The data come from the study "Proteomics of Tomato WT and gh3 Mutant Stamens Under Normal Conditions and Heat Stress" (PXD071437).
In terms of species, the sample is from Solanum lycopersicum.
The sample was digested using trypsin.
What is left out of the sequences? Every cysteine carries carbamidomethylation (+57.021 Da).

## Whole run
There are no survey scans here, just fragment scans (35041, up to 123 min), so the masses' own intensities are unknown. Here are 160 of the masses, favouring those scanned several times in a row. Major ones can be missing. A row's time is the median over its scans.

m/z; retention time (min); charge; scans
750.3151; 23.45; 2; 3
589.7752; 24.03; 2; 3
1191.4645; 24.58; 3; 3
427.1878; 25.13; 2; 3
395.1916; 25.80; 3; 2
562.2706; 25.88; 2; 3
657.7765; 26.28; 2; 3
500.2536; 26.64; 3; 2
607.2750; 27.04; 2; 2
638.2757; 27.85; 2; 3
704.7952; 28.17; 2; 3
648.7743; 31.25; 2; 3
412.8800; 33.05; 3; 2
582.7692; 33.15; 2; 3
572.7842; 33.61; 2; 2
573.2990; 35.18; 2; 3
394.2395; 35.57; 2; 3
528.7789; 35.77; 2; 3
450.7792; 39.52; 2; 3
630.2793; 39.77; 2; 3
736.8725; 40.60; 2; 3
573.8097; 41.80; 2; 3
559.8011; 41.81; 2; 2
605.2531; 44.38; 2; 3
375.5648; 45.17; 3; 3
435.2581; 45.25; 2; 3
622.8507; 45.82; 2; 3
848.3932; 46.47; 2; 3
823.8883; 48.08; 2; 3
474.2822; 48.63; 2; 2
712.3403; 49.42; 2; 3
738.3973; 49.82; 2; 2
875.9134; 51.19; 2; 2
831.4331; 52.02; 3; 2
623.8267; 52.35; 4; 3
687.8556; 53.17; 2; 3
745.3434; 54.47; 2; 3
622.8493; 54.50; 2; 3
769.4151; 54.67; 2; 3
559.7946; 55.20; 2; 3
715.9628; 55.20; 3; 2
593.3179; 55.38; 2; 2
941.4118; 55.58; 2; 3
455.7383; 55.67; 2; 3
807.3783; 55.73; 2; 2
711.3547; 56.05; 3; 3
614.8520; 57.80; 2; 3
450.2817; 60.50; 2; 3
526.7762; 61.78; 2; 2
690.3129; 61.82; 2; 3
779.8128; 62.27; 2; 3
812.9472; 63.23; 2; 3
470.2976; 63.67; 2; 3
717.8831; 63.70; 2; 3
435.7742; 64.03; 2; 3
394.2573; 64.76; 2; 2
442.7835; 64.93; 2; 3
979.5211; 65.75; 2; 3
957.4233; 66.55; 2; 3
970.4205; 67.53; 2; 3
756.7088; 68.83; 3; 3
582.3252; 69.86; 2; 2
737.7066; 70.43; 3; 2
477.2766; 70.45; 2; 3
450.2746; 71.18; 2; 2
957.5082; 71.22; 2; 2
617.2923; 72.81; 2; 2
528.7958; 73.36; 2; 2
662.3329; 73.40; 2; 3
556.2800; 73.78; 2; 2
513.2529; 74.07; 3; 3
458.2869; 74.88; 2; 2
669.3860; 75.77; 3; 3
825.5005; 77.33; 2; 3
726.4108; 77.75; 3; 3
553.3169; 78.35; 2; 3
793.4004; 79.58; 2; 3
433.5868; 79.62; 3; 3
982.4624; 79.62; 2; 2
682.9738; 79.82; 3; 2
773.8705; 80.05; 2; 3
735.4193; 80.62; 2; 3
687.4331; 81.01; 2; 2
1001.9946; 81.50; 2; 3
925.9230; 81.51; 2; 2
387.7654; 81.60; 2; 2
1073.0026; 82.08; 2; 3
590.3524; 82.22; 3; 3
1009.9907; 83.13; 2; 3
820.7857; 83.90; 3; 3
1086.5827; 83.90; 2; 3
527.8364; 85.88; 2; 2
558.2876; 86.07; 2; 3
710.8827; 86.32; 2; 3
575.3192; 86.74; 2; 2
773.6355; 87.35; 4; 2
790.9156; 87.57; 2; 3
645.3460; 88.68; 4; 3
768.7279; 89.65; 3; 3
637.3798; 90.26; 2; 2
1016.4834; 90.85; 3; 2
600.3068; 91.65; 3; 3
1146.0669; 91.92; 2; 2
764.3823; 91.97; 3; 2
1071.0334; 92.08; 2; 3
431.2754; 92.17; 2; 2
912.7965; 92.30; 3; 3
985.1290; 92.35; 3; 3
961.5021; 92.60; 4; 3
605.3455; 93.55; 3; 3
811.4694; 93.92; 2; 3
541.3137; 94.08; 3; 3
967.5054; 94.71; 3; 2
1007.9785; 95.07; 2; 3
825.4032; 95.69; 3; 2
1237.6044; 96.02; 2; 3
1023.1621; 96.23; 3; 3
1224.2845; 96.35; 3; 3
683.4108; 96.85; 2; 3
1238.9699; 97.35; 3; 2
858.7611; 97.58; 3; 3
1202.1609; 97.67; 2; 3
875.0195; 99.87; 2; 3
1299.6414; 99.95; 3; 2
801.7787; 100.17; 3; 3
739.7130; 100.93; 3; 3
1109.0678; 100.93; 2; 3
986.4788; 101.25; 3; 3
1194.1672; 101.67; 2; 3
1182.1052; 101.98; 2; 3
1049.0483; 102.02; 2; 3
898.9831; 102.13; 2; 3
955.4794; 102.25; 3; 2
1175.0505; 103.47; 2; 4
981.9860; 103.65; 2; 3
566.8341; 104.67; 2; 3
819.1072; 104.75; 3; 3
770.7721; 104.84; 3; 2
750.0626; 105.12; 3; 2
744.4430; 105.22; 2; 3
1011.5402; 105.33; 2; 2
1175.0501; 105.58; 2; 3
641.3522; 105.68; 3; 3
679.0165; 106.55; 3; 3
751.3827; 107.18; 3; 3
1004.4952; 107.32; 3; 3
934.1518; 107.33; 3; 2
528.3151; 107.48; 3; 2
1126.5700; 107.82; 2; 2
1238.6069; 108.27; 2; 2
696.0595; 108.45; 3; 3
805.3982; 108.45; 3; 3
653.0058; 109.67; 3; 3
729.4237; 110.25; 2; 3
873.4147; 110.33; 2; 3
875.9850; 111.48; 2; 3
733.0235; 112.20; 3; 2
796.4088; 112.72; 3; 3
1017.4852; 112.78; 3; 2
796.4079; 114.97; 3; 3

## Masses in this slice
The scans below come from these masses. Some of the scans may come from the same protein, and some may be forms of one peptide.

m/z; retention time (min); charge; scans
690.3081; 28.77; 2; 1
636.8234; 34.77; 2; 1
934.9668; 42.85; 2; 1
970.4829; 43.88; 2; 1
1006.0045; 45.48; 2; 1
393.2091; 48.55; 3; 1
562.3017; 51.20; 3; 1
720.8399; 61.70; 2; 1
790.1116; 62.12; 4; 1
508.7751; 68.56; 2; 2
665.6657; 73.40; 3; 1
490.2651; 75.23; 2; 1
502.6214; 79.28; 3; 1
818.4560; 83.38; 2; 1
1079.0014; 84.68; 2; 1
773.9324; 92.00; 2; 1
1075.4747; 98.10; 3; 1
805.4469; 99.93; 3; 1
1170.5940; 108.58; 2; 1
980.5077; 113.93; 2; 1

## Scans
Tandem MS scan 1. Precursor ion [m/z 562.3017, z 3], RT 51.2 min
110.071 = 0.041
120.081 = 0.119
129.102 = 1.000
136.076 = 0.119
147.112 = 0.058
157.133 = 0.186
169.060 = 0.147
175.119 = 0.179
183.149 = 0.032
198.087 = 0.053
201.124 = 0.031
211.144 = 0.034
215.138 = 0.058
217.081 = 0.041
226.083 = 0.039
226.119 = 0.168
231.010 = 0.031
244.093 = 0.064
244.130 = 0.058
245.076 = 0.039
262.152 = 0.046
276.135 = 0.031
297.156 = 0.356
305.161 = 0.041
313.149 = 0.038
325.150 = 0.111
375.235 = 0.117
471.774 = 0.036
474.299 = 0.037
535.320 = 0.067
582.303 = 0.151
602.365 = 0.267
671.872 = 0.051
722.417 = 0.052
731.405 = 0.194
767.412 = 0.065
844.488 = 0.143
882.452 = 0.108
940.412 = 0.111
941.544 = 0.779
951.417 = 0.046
Annotation:
y1 +R 175.12
y2 +S 262.15
y3 +L 375.24
y4 +V 474.30
y6 +GA 602.37
y7 +E 731.41
y8 +L 844.49
y9 +P 941.54
y10²⁺ +K 535.32
y13²⁺ +ASD 671.87
b3 +EGG 244.09
b2-H2O 169.06
b3-H2O 226.08
b4-H2O 325.15
int. PL-CO 183.15
int. LS 201.12
int. PL 211.14
int. DK 244.13
First choice: EGGVASDKPLEGAVLSR, probability 0.99

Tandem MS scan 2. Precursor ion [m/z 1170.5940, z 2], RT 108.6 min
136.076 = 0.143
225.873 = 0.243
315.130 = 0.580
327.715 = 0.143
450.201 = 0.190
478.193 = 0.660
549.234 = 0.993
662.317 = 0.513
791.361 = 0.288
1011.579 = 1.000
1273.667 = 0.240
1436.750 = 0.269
Annotation:
y9 1011.58
y11 +FD 1273.67
y12 +Y 1436.75
b3 +[Acetyl]-SQG 315.13
b4 +Y 478.19
b5 +A 549.23
b6 +I 662.32
b7 +E 791.36
a4 450.20
immonium Y 136.08
First choice: [Acetyl]-SQGYAIELYFDPALENQVLK, probability 0.90

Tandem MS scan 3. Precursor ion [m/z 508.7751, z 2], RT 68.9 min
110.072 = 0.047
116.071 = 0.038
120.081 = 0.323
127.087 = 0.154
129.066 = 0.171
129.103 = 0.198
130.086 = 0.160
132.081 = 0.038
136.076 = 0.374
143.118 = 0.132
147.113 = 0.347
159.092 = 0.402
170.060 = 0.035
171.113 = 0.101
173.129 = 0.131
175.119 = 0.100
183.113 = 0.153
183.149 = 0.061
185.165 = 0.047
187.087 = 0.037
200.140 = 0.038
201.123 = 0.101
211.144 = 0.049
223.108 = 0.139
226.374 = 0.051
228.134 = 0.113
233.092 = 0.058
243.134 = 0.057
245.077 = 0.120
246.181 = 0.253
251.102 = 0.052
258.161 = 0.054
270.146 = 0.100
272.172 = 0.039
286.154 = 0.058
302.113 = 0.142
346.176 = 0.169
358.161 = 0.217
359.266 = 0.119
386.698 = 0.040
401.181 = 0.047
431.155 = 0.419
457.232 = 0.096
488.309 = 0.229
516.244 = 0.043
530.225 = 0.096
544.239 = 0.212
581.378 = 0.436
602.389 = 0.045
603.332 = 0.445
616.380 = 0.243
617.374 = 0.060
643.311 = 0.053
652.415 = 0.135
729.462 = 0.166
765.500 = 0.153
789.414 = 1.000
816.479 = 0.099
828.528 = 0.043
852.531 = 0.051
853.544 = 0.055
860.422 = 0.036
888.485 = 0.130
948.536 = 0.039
Annotation:
y1 +K 147.11
y2 +V 246.18
y3 +I 359.27
y4 +E 488.31
y5 +D 603.33
y6 +W 789.41
y7 +V 888.49
b2 +GA 129.07
b3 +V 228.13
y1-H2O 129.10
y1-NH3 130.09
y6-NH3²⁺ 386.70
a3 200.14
int. DEI 358.16
int. VWD 401.18
int. WDE 431.16
int. DEIV 457.23
int. VWDE 530.23
int. WDEI 544.24
immonium W 159.09
First choice: GAVWDEIVK, probability 0.99
Probable co-eluting peptide: YSLAPLVPR/2 at m/z 508.30, with y1 175.12, b2 251.10, y2 272.17, y5 581.38, y6 652.42, y7 765.50, y8 852.53

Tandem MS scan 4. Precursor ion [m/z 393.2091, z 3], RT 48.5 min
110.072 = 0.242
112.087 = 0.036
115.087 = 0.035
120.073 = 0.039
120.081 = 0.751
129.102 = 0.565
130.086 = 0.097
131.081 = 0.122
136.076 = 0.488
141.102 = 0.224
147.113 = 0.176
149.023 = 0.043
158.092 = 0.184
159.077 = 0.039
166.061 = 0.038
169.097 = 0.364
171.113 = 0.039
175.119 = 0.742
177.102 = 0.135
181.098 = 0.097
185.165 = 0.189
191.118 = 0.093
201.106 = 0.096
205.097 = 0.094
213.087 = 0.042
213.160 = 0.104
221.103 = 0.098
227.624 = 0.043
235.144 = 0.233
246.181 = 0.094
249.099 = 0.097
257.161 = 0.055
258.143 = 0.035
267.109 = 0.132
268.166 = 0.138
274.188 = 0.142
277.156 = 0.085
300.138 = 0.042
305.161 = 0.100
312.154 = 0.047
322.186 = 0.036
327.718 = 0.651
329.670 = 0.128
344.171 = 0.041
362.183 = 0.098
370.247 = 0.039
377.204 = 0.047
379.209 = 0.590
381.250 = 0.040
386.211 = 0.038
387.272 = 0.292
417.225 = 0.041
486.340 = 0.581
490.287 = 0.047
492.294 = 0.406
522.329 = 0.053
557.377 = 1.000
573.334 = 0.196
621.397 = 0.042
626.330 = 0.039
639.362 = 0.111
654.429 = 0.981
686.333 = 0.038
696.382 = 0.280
Annotation:
y1 +R 175.12
y2 +F 322.19
y3 +G 379.21
y4 +L 492.29
y5 +F 639.36
y6 +G 696.38
y7²⁺ +H 417.23
b6 686.33
y1-NH3 158.09
y2-NH3 305.16
y3-NH3 362.18
immonium H 110.07
immonium R-NH3 112.09
immonium F 120.08
First choice: SKEHGFLGFR, probability 0.99

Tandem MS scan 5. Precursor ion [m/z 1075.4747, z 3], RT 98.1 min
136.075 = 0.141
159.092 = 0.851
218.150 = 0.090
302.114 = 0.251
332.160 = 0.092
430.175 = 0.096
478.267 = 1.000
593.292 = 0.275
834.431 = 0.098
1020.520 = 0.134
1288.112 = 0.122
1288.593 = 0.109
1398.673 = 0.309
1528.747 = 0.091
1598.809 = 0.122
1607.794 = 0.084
Annotation:
y2 +AK 218.15
y4 +PY 478.27
y5 +D 593.29
y8 +AAV 834.43
y9 +W 1020.52
y14 1598.81
y23²⁺ 1288.11
b4 430.18
int. WD 302.11
int. PYA 332.16
immonium Y 136.08
immonium W 159.09
First choice: GAWDGYSDCSDADLIAEHQIWAAVDPYAK, probability 0.90

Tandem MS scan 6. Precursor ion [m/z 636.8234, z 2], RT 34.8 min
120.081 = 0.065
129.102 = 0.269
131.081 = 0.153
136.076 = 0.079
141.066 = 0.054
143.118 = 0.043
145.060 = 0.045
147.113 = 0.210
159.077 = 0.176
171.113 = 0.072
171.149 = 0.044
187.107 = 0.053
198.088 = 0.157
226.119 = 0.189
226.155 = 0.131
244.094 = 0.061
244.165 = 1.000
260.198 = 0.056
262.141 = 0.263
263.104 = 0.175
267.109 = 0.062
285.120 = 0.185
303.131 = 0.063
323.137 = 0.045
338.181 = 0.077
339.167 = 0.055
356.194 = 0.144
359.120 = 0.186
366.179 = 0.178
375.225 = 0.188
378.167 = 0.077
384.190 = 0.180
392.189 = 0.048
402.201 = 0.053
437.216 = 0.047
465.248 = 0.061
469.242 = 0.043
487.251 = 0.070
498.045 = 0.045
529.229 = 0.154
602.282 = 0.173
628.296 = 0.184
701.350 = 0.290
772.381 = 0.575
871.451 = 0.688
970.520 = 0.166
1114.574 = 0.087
Annotation:
y1 +K 147.11
y2 +P 244.17
y4 +QD 487.25
y5 +D 602.28
y6 +V 701.35
y7 +A 772.38
y8 +V 871.45
y9 +V 970.52
y11 +GS 1114.57
b2 +GT 159.08
b4 +GS 303.13
b5 +V 402.20
y1-H2O 129.10
y2-H2O 226.16
y4-H2O 469.24
b2-H2O 141.07
b3-H2O 198.09
b4-H2O 285.12
b5-H2O 384.19
a2 131.08
int. VA-CO 143.12
int. GS 145.06
int. VA 171.11
int. SV 187.11
int. DQ 244.09
int. DQD 359.12
First choice: GTGSVVAVDQDPK, probability 0.99

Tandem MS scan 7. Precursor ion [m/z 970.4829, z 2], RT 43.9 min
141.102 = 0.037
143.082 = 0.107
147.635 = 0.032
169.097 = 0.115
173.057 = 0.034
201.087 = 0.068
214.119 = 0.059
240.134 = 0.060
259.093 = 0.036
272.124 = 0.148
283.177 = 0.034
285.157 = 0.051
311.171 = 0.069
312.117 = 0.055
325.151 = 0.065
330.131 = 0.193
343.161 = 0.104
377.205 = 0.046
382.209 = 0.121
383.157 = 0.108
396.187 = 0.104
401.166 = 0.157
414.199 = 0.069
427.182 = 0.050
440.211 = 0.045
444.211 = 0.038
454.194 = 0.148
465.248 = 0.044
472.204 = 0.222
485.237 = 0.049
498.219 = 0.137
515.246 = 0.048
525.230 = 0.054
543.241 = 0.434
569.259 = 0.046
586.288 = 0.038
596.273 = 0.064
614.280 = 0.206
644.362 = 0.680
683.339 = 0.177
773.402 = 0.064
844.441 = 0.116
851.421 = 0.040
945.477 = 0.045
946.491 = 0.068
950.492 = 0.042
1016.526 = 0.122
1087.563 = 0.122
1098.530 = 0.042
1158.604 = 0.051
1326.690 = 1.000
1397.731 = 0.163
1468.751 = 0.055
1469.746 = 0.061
Annotation:
y3 +ETK 377.21
y6 +PAV 644.36
y7 +E 773.40
y8 +A 844.44
y10 +AT 1016.53
y11 +A 1087.56
y12 +A 1158.60
y14 +PA 1326.69
y15 +A 1397.73
b2 +AA 143.08
b3 +E 272.12
b4 +E 401.17
b5 +A 472.20
b6 +A 543.24
b7 +A 614.28
b4-H2O 383.16
b5-H2O 454.19
b6-H2O 525.23
b7-H2O 596.27
a5 444.21
a6 515.25
int. AP-CO 141.10
int. AP 169.10
int. AE 201.09
int. AAA 214.12
int. AAP 240.13
int. EE 259.09
int. AAAA 285.16
int. AAAP 311.17
int. AEE-H2O 312.12
int. AEE 330.13
int. EAAA 343.16
int. PAAAA 382.21
First choice: AAEEAAAPAAAATAEPAVETK, probability 0.99

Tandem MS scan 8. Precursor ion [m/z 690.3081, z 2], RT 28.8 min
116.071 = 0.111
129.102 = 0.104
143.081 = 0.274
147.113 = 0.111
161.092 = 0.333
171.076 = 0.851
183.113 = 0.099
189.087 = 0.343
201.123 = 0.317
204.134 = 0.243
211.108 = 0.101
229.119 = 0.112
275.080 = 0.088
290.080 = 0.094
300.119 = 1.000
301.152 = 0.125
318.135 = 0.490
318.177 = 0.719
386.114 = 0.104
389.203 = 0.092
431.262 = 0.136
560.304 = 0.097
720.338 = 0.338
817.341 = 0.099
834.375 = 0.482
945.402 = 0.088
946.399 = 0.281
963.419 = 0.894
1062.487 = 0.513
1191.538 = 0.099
Annotation:
y1 +K 147.11
y2 +G 204.13
y3 +N 318.18
y4 +I 431.26
y5 +E 560.30
y6 +C 720.34
y7 +N 834.38
y8 +E 963.42
y9 +V 1062.49
y10 +E 1191.54
b2 +ST 189.09
b3 +E 318.14
y1-H2O 129.10
y3-NH3 301.15
y7-NH3 817.34
y8-H2O 945.40
y8-NH3 946.40
b2-H2O 171.08
b3-H2O 300.12
a2 161.09
int. EV-CO 201.12
int. EV-H2O 211.11
int. EV 229.12
int. NC 275.08
int. CE 290.08
First choice: STEVENCEINGK, probability 0.99

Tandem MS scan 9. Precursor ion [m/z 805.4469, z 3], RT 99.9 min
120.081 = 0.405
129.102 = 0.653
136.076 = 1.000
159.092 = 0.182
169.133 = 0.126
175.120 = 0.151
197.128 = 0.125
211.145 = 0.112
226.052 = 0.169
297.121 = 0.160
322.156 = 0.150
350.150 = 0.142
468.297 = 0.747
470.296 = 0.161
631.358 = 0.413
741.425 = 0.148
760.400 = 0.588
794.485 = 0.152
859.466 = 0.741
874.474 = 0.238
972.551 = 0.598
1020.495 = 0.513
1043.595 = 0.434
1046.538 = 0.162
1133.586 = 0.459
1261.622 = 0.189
Annotation:
y1 +R 175.12
y4 +PPV 468.30
y5 +Y 631.36
y6 +E 760.40
y7 +V 859.47
y8 +L 972.55
y9 +A 1043.60
b4 470.30
b8 794.49
int. PV-CO 169.13
int. PV 197.13
int. LP 211.15
immonium Y 136.08
First choice: DLKLPVAGYATEIALVEYPPVR, probability 0.90

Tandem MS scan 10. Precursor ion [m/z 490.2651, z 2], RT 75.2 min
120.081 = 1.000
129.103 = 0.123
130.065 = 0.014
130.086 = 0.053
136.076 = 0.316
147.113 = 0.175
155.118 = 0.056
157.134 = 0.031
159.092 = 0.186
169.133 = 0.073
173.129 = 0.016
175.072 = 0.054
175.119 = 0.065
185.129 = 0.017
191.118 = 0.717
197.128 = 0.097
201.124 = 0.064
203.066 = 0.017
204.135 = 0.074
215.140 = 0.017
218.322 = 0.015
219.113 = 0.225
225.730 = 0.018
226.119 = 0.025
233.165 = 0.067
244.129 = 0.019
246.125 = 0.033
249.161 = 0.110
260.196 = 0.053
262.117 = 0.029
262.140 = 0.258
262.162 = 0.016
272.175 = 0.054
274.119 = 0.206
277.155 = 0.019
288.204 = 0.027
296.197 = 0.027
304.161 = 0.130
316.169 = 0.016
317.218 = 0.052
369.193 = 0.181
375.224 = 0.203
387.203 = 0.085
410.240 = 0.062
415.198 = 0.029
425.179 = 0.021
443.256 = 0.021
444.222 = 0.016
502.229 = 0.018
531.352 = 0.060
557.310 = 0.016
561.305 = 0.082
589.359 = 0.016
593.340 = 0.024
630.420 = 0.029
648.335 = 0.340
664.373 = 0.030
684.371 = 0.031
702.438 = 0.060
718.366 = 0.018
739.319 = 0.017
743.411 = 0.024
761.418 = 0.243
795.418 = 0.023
Annotation:
y1 +K 147.11
y2 +D 262.14
y3 +I 375.22
y4 +W 561.31
y5 +S 648.34
y6 +I 761.42
b2 +AF 219.11
y1-H2O 129.10
y1-NH3 130.09
y2-H2O 244.13
y6-H2O 743.41
a2 191.12
int. IS-CO 173.13
int. IS 201.12
int. SW-CO 246.13
int. SW 274.12
int. ISW-H2O 369.19
int. ISW 387.20
int. WID 415.20
int. SWID 502.23
immonium F 120.08
immonium W 159.09
First choice: AFISWIDK, probability 0.99

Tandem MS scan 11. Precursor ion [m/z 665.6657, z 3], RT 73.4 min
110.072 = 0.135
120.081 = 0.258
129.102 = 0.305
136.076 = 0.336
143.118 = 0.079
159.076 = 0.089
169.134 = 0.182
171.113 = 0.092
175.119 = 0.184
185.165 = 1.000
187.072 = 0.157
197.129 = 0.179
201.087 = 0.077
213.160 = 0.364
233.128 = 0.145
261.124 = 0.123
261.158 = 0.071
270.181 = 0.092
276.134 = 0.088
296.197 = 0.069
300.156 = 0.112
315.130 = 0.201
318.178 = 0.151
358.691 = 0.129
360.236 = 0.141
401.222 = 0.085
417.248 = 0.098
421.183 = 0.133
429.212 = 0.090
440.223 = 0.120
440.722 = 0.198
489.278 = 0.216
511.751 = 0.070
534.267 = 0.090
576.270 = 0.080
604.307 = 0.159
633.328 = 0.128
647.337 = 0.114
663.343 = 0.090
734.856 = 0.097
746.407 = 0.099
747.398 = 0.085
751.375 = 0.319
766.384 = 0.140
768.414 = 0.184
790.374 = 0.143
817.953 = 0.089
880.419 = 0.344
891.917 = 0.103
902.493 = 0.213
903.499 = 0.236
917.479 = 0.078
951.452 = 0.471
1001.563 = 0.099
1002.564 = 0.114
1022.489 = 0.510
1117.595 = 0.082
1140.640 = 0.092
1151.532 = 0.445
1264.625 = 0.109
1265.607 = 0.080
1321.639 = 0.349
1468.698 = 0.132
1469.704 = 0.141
Annotation:
y1 +R 175.12
y3 +GK 360.24
y4 +E 489.28
y5 +D 604.31
y6 +F 751.38
y7 +E 880.42
y8 +A 951.45
y9 +A 1022.49
y9²⁺ 511.75
y10 +E 1151.53
y10²⁺ 576.27
y11 +L 1264.63
y12 +G 1321.64
y13 +F 1468.70
y13²⁺ 734.86
y16²⁺ +GEQ 891.92
b2 +VL 213.16
b3 +G 270.18
y14-NH3²⁺ 790.37
a2 185.17
int. LG-CO 143.12
int. GE-CO 159.08
int. LG 171.11
int. GE 187.07
int. EA 201.09
int. QF 276.13
int. LGE 300.16
int. GEQ 315.13
immonium F 120.08
y13 isotope 1469.70
First choice: VLGEQFGLEAAEFDEGKR, probability 0.99
Probable co-eluting peptide: YPVVPGHEIVGVVTEVGNK/3 at m/z 665.03, with b2 261.12, y2 261.16, y3 318.18, y4 417.25, y6 647.34, y7 746.41, y9 902.49, y10 1001.56

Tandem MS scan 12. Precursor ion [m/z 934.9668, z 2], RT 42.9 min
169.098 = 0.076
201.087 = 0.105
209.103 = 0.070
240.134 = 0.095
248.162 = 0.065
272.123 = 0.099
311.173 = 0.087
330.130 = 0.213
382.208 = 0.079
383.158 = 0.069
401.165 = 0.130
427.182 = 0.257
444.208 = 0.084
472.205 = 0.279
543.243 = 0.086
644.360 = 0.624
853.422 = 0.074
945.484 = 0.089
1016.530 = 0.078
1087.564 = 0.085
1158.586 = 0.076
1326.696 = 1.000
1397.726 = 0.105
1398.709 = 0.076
Relative to scan 7, the neutral mass is about 71.03 Da lighter. Recurring here: that scan's y6, y10, y11, y12, y14 and y15. Moved by the same mass: that scan's b3 to 201.09 (b2 here), b4 to 330.13 (b3 here), b5 to 401.17 (b4 here), b6 to 472.21 (b5 here), b7 to 543.24 (b6 here).
Annotation:
y2 +TK 248.16
y6 644.36
y9 +TAE 945.48
y10 +A 1016.53
y11 +A 1087.56
y12 +A 1158.59
y14 +PA 1326.70
y15 +A 1397.73
b2 +AE 201.09
b3 +E 330.13
b4 +A 401.17
b5 +A 472.21
b6 +A 543.24
b4-H2O 383.16
a5 444.21
int. AP 169.10
int. AAP 240.13
int. EAA 272.12
int. AAAP 311.17
int. PAAAA 382.21
First choice: AEEAAAPAAAATAEPAVETK, probability 0.99

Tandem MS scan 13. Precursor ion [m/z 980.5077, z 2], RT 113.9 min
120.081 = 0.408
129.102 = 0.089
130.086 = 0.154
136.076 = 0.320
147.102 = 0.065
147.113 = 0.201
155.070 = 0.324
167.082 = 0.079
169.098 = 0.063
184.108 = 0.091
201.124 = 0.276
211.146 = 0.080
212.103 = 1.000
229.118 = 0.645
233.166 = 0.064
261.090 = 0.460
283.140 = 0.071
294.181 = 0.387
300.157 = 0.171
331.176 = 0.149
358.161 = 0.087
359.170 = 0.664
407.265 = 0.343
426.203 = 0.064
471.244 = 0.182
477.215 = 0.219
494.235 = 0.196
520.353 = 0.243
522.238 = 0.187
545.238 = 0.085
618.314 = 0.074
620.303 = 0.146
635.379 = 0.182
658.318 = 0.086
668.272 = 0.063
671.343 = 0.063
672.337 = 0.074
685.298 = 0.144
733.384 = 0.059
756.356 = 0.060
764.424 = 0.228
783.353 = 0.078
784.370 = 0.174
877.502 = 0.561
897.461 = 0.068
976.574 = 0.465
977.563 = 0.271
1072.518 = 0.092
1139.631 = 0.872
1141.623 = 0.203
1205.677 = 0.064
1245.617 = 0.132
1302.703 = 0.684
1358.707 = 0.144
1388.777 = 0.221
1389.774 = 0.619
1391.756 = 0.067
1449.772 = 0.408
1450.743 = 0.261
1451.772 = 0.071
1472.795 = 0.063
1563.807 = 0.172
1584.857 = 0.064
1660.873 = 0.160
Annotation:
y1 +K 147.11
y2 +F 294.18
y3 +L 407.27
y4 +I 520.35
y5 +D 635.38
y6 +E 764.42
y7 +L 877.50
y8 +V 976.57
y9 +Y 1139.63
y10 +Y 1302.70
y11 +F 1449.77
y12 +N 1563.81
y13 +P 1660.87
b2 +LD 229.12
b3 +A 300.16
b6 +PNF 658.32
y1-H2O 129.10
y1-NH3 130.09
a2 201.12
int. AP 169.10
int. PN-CO 184.11
int. PN 212.10
int. APN 283.14
int. LED 358.16
int. PNF 359.17
int. YYV 426.20
int. LEDI 471.24
int. PNFY 522.24
int. PNFYY 685.30
int. PNFYYV 784.37
immonium F 120.08
immonium Y 136.08
First choice: LDAPNFYYVLEDILFK, probability 0.99

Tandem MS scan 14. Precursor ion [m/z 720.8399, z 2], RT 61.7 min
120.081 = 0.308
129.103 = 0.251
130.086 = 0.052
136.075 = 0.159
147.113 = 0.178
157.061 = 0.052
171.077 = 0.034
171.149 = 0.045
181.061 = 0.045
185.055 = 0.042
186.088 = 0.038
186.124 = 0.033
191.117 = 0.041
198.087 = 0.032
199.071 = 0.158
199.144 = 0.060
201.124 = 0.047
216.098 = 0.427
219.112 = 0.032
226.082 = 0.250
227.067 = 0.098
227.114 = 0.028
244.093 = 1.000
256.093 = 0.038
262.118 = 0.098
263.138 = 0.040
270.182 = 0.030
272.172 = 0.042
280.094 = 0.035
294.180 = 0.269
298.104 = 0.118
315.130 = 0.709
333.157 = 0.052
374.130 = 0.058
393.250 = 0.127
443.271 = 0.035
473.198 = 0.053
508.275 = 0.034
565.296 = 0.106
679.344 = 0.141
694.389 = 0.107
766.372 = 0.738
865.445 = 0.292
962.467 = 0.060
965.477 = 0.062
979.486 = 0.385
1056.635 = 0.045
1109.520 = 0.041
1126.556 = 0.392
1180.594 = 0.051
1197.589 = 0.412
Annotation:
y1 +K 147.11
y2 +F 294.18
y3 +V 393.25
y4 +D 508.28
y5 +G 565.30
y6 +N 679.34
y7 +S 766.37
y8 +V 865.45
y9 +N 979.49
y10 +F 1126.56
y11 +A 1197.59
b2 +NE 244.09
b3 +A 315.13
y1-H2O 129.10
y1-NH3 130.09
y9-NH3 962.47
y10-NH3 1109.52
b2-H2O 226.08
b2-NH3 227.07
b3-NH3 298.10
a2 216.10
int. AF-CO 191.12
int. AF 219.11
int. FN 262.12
int. AFN 333.16
int. SNGD 374.13
immonium F 120.08
First choice: NEAFNVSNGDVFK, probability 0.99

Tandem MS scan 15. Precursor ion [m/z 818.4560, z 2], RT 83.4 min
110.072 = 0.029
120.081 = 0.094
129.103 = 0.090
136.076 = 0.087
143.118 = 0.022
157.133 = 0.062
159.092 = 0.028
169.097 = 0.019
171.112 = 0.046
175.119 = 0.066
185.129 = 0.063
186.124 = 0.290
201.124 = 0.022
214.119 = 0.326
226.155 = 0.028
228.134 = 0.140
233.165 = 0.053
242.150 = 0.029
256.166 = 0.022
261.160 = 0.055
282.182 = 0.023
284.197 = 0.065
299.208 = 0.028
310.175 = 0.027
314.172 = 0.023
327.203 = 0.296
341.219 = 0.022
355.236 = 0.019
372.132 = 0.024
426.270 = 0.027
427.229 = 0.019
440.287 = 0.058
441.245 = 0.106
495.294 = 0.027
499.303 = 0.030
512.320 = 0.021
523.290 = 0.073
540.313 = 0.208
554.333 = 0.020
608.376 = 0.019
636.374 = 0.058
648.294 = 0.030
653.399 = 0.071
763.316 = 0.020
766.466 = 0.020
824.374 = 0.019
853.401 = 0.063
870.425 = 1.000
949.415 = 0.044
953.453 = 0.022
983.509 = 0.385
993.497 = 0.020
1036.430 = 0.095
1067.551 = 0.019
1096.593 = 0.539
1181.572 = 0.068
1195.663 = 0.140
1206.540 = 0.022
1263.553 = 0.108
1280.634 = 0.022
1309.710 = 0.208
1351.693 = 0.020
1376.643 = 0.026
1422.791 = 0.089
Annotation:
y1 +R 175.12
y4 +PNL 499.30
y7 +PNC 870.43
y8 +I 983.51
y9 +I 1096.59
y10 +V 1195.66
y11 +N 1309.71
y12 +L 1422.79
b2 +NV 214.12
b3 +L 327.20
b4 +N 441.25
b5 +V 540.31
b6 +I 653.40
y7-NH3 853.40
b3-NH3 310.18
b5-NH3 523.29
b6-NH3 636.37
a2 186.12
a3 299.21
a5 512.32
int. LN 228.13
int. PNC 372.13
int. VLNV 426.27
int. LNVI 440.29
First choice: NVLNVIIPNCPNLR, probability 0.99

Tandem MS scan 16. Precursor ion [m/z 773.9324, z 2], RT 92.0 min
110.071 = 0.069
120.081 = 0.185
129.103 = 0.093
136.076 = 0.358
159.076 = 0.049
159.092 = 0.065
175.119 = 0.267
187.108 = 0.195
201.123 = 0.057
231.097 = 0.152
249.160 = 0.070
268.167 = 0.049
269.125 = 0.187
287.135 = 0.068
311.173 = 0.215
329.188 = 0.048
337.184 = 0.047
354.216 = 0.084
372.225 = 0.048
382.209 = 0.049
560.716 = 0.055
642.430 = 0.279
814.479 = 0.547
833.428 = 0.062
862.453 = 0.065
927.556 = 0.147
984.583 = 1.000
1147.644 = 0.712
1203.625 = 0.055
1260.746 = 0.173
Annotation:
y1 +R 175.12
y5 642.43
y7 +GD 814.48
y8 +I 927.56
y9 +G 984.58
y10 +Y 1147.64
b4 287.14
b4-H2O 269.13
b5-H2O 382.21
int. AS 159.08
int. SL 201.12
immonium Y 136.08
First choice: AGASLYGIGDLQLLR, probability 0.99

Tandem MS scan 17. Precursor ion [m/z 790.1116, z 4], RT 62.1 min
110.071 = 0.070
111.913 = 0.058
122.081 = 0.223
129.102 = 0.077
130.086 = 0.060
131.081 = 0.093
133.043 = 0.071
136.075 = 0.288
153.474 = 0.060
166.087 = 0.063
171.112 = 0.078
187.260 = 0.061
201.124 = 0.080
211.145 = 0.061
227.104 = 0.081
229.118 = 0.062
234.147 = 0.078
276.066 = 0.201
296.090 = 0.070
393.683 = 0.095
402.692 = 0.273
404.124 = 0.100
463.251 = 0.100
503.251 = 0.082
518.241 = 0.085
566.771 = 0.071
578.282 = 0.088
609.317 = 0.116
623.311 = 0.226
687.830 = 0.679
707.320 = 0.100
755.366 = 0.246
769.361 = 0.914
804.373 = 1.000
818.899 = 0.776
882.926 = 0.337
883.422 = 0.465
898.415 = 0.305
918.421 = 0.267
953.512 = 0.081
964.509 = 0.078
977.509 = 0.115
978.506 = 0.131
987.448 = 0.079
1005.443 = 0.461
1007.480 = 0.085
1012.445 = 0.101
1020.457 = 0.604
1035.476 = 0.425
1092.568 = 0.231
Annotation:
y2 +SK 234.15
y4 +TQ 463.25
y5 +D 578.28
y6 +E 707.32
y7 +P 804.37
y7²⁺ 402.69
y8 +N 918.42
y9 +S 1005.44
b8 898.42
b9 +H 1035.48
b9²⁺ 518.24
b10²⁺ +P 566.77
b11²⁺ +I 623.31
b12²⁺ +E 687.83
b13²⁺ +Y 769.36
b14²⁺ +V 818.90
b15²⁺ +Q 882.93
b17²⁺ +CD 1020.46
y1-H2O 129.10
y1-NH3 130.09
y7-H2O²⁺ 393.68
y9-H2O 987.45
a9 1007.48
int. IS 201.12
int. PI 211.15
int. PE 227.10
int. DI 229.12
int. CD 276.07
int. QCD 404.12
int. PIEY 503.25
immonium H 110.07
immonium C(cam) 133.04
immonium Y 136.08
b15²⁺ isotope 883.42
First choice: ARPSWNADHPIEYVQCDISNPEDTQSK, probability 0.99

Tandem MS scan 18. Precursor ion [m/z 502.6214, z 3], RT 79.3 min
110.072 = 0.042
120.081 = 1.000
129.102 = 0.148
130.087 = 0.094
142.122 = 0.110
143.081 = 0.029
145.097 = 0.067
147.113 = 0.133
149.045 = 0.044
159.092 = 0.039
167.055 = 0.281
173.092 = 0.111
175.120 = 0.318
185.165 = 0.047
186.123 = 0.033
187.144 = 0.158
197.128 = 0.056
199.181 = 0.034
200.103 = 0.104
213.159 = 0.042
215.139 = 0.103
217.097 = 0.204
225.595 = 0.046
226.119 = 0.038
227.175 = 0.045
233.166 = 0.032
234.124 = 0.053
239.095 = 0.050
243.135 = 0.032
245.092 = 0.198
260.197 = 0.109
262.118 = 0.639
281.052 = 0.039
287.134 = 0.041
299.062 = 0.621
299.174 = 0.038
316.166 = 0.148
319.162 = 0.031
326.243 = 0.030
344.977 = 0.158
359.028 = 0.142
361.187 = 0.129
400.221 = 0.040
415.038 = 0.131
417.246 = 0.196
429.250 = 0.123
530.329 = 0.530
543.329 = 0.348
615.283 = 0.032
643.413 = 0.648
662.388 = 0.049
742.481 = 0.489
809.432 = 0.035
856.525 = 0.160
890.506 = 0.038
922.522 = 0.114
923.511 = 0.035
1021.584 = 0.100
Annotation:
y1 +K 147.11
y2 +L 260.20
y4 +PW 543.33
y6 +EH 809.43
y7 +L 922.52
y8 +V 1021.58
b2 +IT 215.14
y1-H2O 129.10
y1-NH3 130.09
y3-NH3 429.25
b2-H2O 197.13
a2 187.14
immonium H 110.07
immonium W 159.09
First choice: ITAAQVLEHPWLK, probability 0.99

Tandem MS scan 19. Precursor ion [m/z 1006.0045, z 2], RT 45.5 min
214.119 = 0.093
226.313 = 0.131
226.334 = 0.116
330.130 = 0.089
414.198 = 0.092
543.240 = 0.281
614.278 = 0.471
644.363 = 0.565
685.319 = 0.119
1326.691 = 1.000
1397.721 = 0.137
Against scan 7, this peptide measures about 71.04 Da heavier. The peaks in common include scan 7's y6, y14 and y15. Shifted by that mass: that scan's b2 to 214.12 (b3 here), b5 to 543.24 (b6 here), b6 to 614.28 (b7 here), b7 to 685.32 (b8 here).
Annotation:
y6 644.36
y14 1326.69
y15 +A 1397.72
b3 +AAA 214.12
b6 +EEA 543.24
b7 +A 614.28
b8 +A 685.32
int. AEE 330.13
First choice: AAAEEAAAPAAAATAEPAVETK, probability 0.60

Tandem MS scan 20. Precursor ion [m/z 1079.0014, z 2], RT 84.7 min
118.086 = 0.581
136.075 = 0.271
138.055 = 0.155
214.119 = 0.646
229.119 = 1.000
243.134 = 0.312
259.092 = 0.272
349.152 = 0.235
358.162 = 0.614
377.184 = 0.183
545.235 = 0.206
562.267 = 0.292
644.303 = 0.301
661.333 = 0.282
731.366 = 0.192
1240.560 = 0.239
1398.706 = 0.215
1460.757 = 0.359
Annotation:
y1 +V 118.09
b2 +VN 214.12
b3 +Y 377.18
b5 +AN 562.27
b6 +V 661.33
b11 1240.56
y2-H2O 229.12
y3-H2O 358.16
b5-NH3 545.24
b6-NH3 644.30
int. EI 243.13
int. EE 259.09
int. NYA 349.15
immonium Y 136.08
First choice: VNYANVSTNNYALDEIEEV, probability 0.90

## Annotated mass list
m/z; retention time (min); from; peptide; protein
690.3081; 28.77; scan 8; STEVENCEINGK; PRISE-like Rossmann-fold domain-containing protein (A0A3Q7IFK3)
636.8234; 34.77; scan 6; GTGSVVAVDQDPK; Uncharacterized protein (A0A3Q7H516)
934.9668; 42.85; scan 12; AEEAAAPAAAATAEPAVETK; Uncharacterized protein (A0A3Q7H516)
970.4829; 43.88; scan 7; AAEEAAAPAAAATAEPAVETK; Uncharacterized protein (A0A3Q7H516)
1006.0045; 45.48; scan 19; AAAEEAAAPAAAATAEPAVETK (uncertain); Uncharacterized protein (A0A3Q7H516), if the peptide is right
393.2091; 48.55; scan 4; SKEHGFLGFR; PRISE-like Rossmann-fold domain-containing protein (A0A3Q7IFK3)
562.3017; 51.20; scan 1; EGGVASDKPLEGAVLSR; CDPK1
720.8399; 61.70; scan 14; NEAFNVSNGDVFK; PRISE-like Rossmann-fold domain-containing protein (A0A3Q7IFK3)
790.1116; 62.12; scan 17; ARPSWNADHPIEYVQCDISNPEDTQSK; PRISE-like Rossmann-fold domain-containing protein (A0A3Q7IFK3)
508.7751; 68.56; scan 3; GAVWDEIVK; PRISE-like Rossmann-fold domain-containing protein (A0A3Q7IFK3)
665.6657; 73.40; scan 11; VLGEQFGLEAAEFDEGKR; PRISE-like Rossmann-fold domain-containing protein (A0A3Q7IFK3)
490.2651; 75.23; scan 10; AFISWIDK; PRISE-like Rossmann-fold domain-containing protein (A0A3Q7IFK3)
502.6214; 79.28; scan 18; ITAAQVLEHPWLK; CDPK1
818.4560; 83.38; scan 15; NVLNVIIPNCPNLR; PRISE-like Rossmann-fold domain-containing protein (A0A3Q7IFK3)
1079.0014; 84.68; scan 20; VNYANVSTNNYALDEIEEV; Uncharacterized protein (A0A3Q7H516)
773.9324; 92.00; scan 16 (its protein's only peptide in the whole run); AGASLYGIGDLQLLR; Peptidase S9 prolyl oligopeptidase catalytic domain-containing protein (A0A3Q7G4G6) (rests on one peptide)
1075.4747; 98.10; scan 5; GAWDGYSDCSDADLIAEHQIWAAVDPYAK; PRISE-like Rossmann-fold domain-containing protein (A0A3Q7IFK3)
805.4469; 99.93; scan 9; DLKLPVAGYATEIALVEYPPVR; RNA ligase/cyclic nucleotide phosphodiesterase family protein (A0A3Q7F5W2)
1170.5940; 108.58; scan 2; [Acetyl]-SQGYAIELYFDPALENQVLK; RNA ligase/cyclic nucleotide phosphodiesterase family protein (A0A3Q7F5W2)
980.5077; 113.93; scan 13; LDAPNFYYVLEDILFK; PRISE-like Rossmann-fold domain-containing protein (A0A3Q7IFK3)

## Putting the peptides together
- Scans 1 and 18: 2 peptides of non-specific serine/threonine protein kinase (CDPK1, A0A3Q7HIC2). These scans cover residues 320-349 of its 521 residues.
- Scans 2 and 9: 2 peptides of RNA ligase/cyclic nucleotide phosphodiesterase family protein (LOC101251437, A0A3Q7F5W2). These scans cover residues 2-21 and 149-170 of its 183 residues.
- Scans 3, 4, 5, 8, 10, 11, 13, 14, 15 and 17: 10 peptides of PRISE-like Rossmann-fold domain-containing protein (LOC101055557, A0A3Q7IFK3). These scans cover residues 65-91, 110-121, 125-138, 172-187, 241-282, 289-306, 317-325, 359-368 and 373-380 of its 388 residues.
- Scans 6, 7, 12 and 20: 4 peptides of Uncharacterized protein (LOC101266426, A0A3Q7H516). These scans cover residues 49-69, 96-108 and 120-138 of its 138 residues. Scan 19 may belong here too.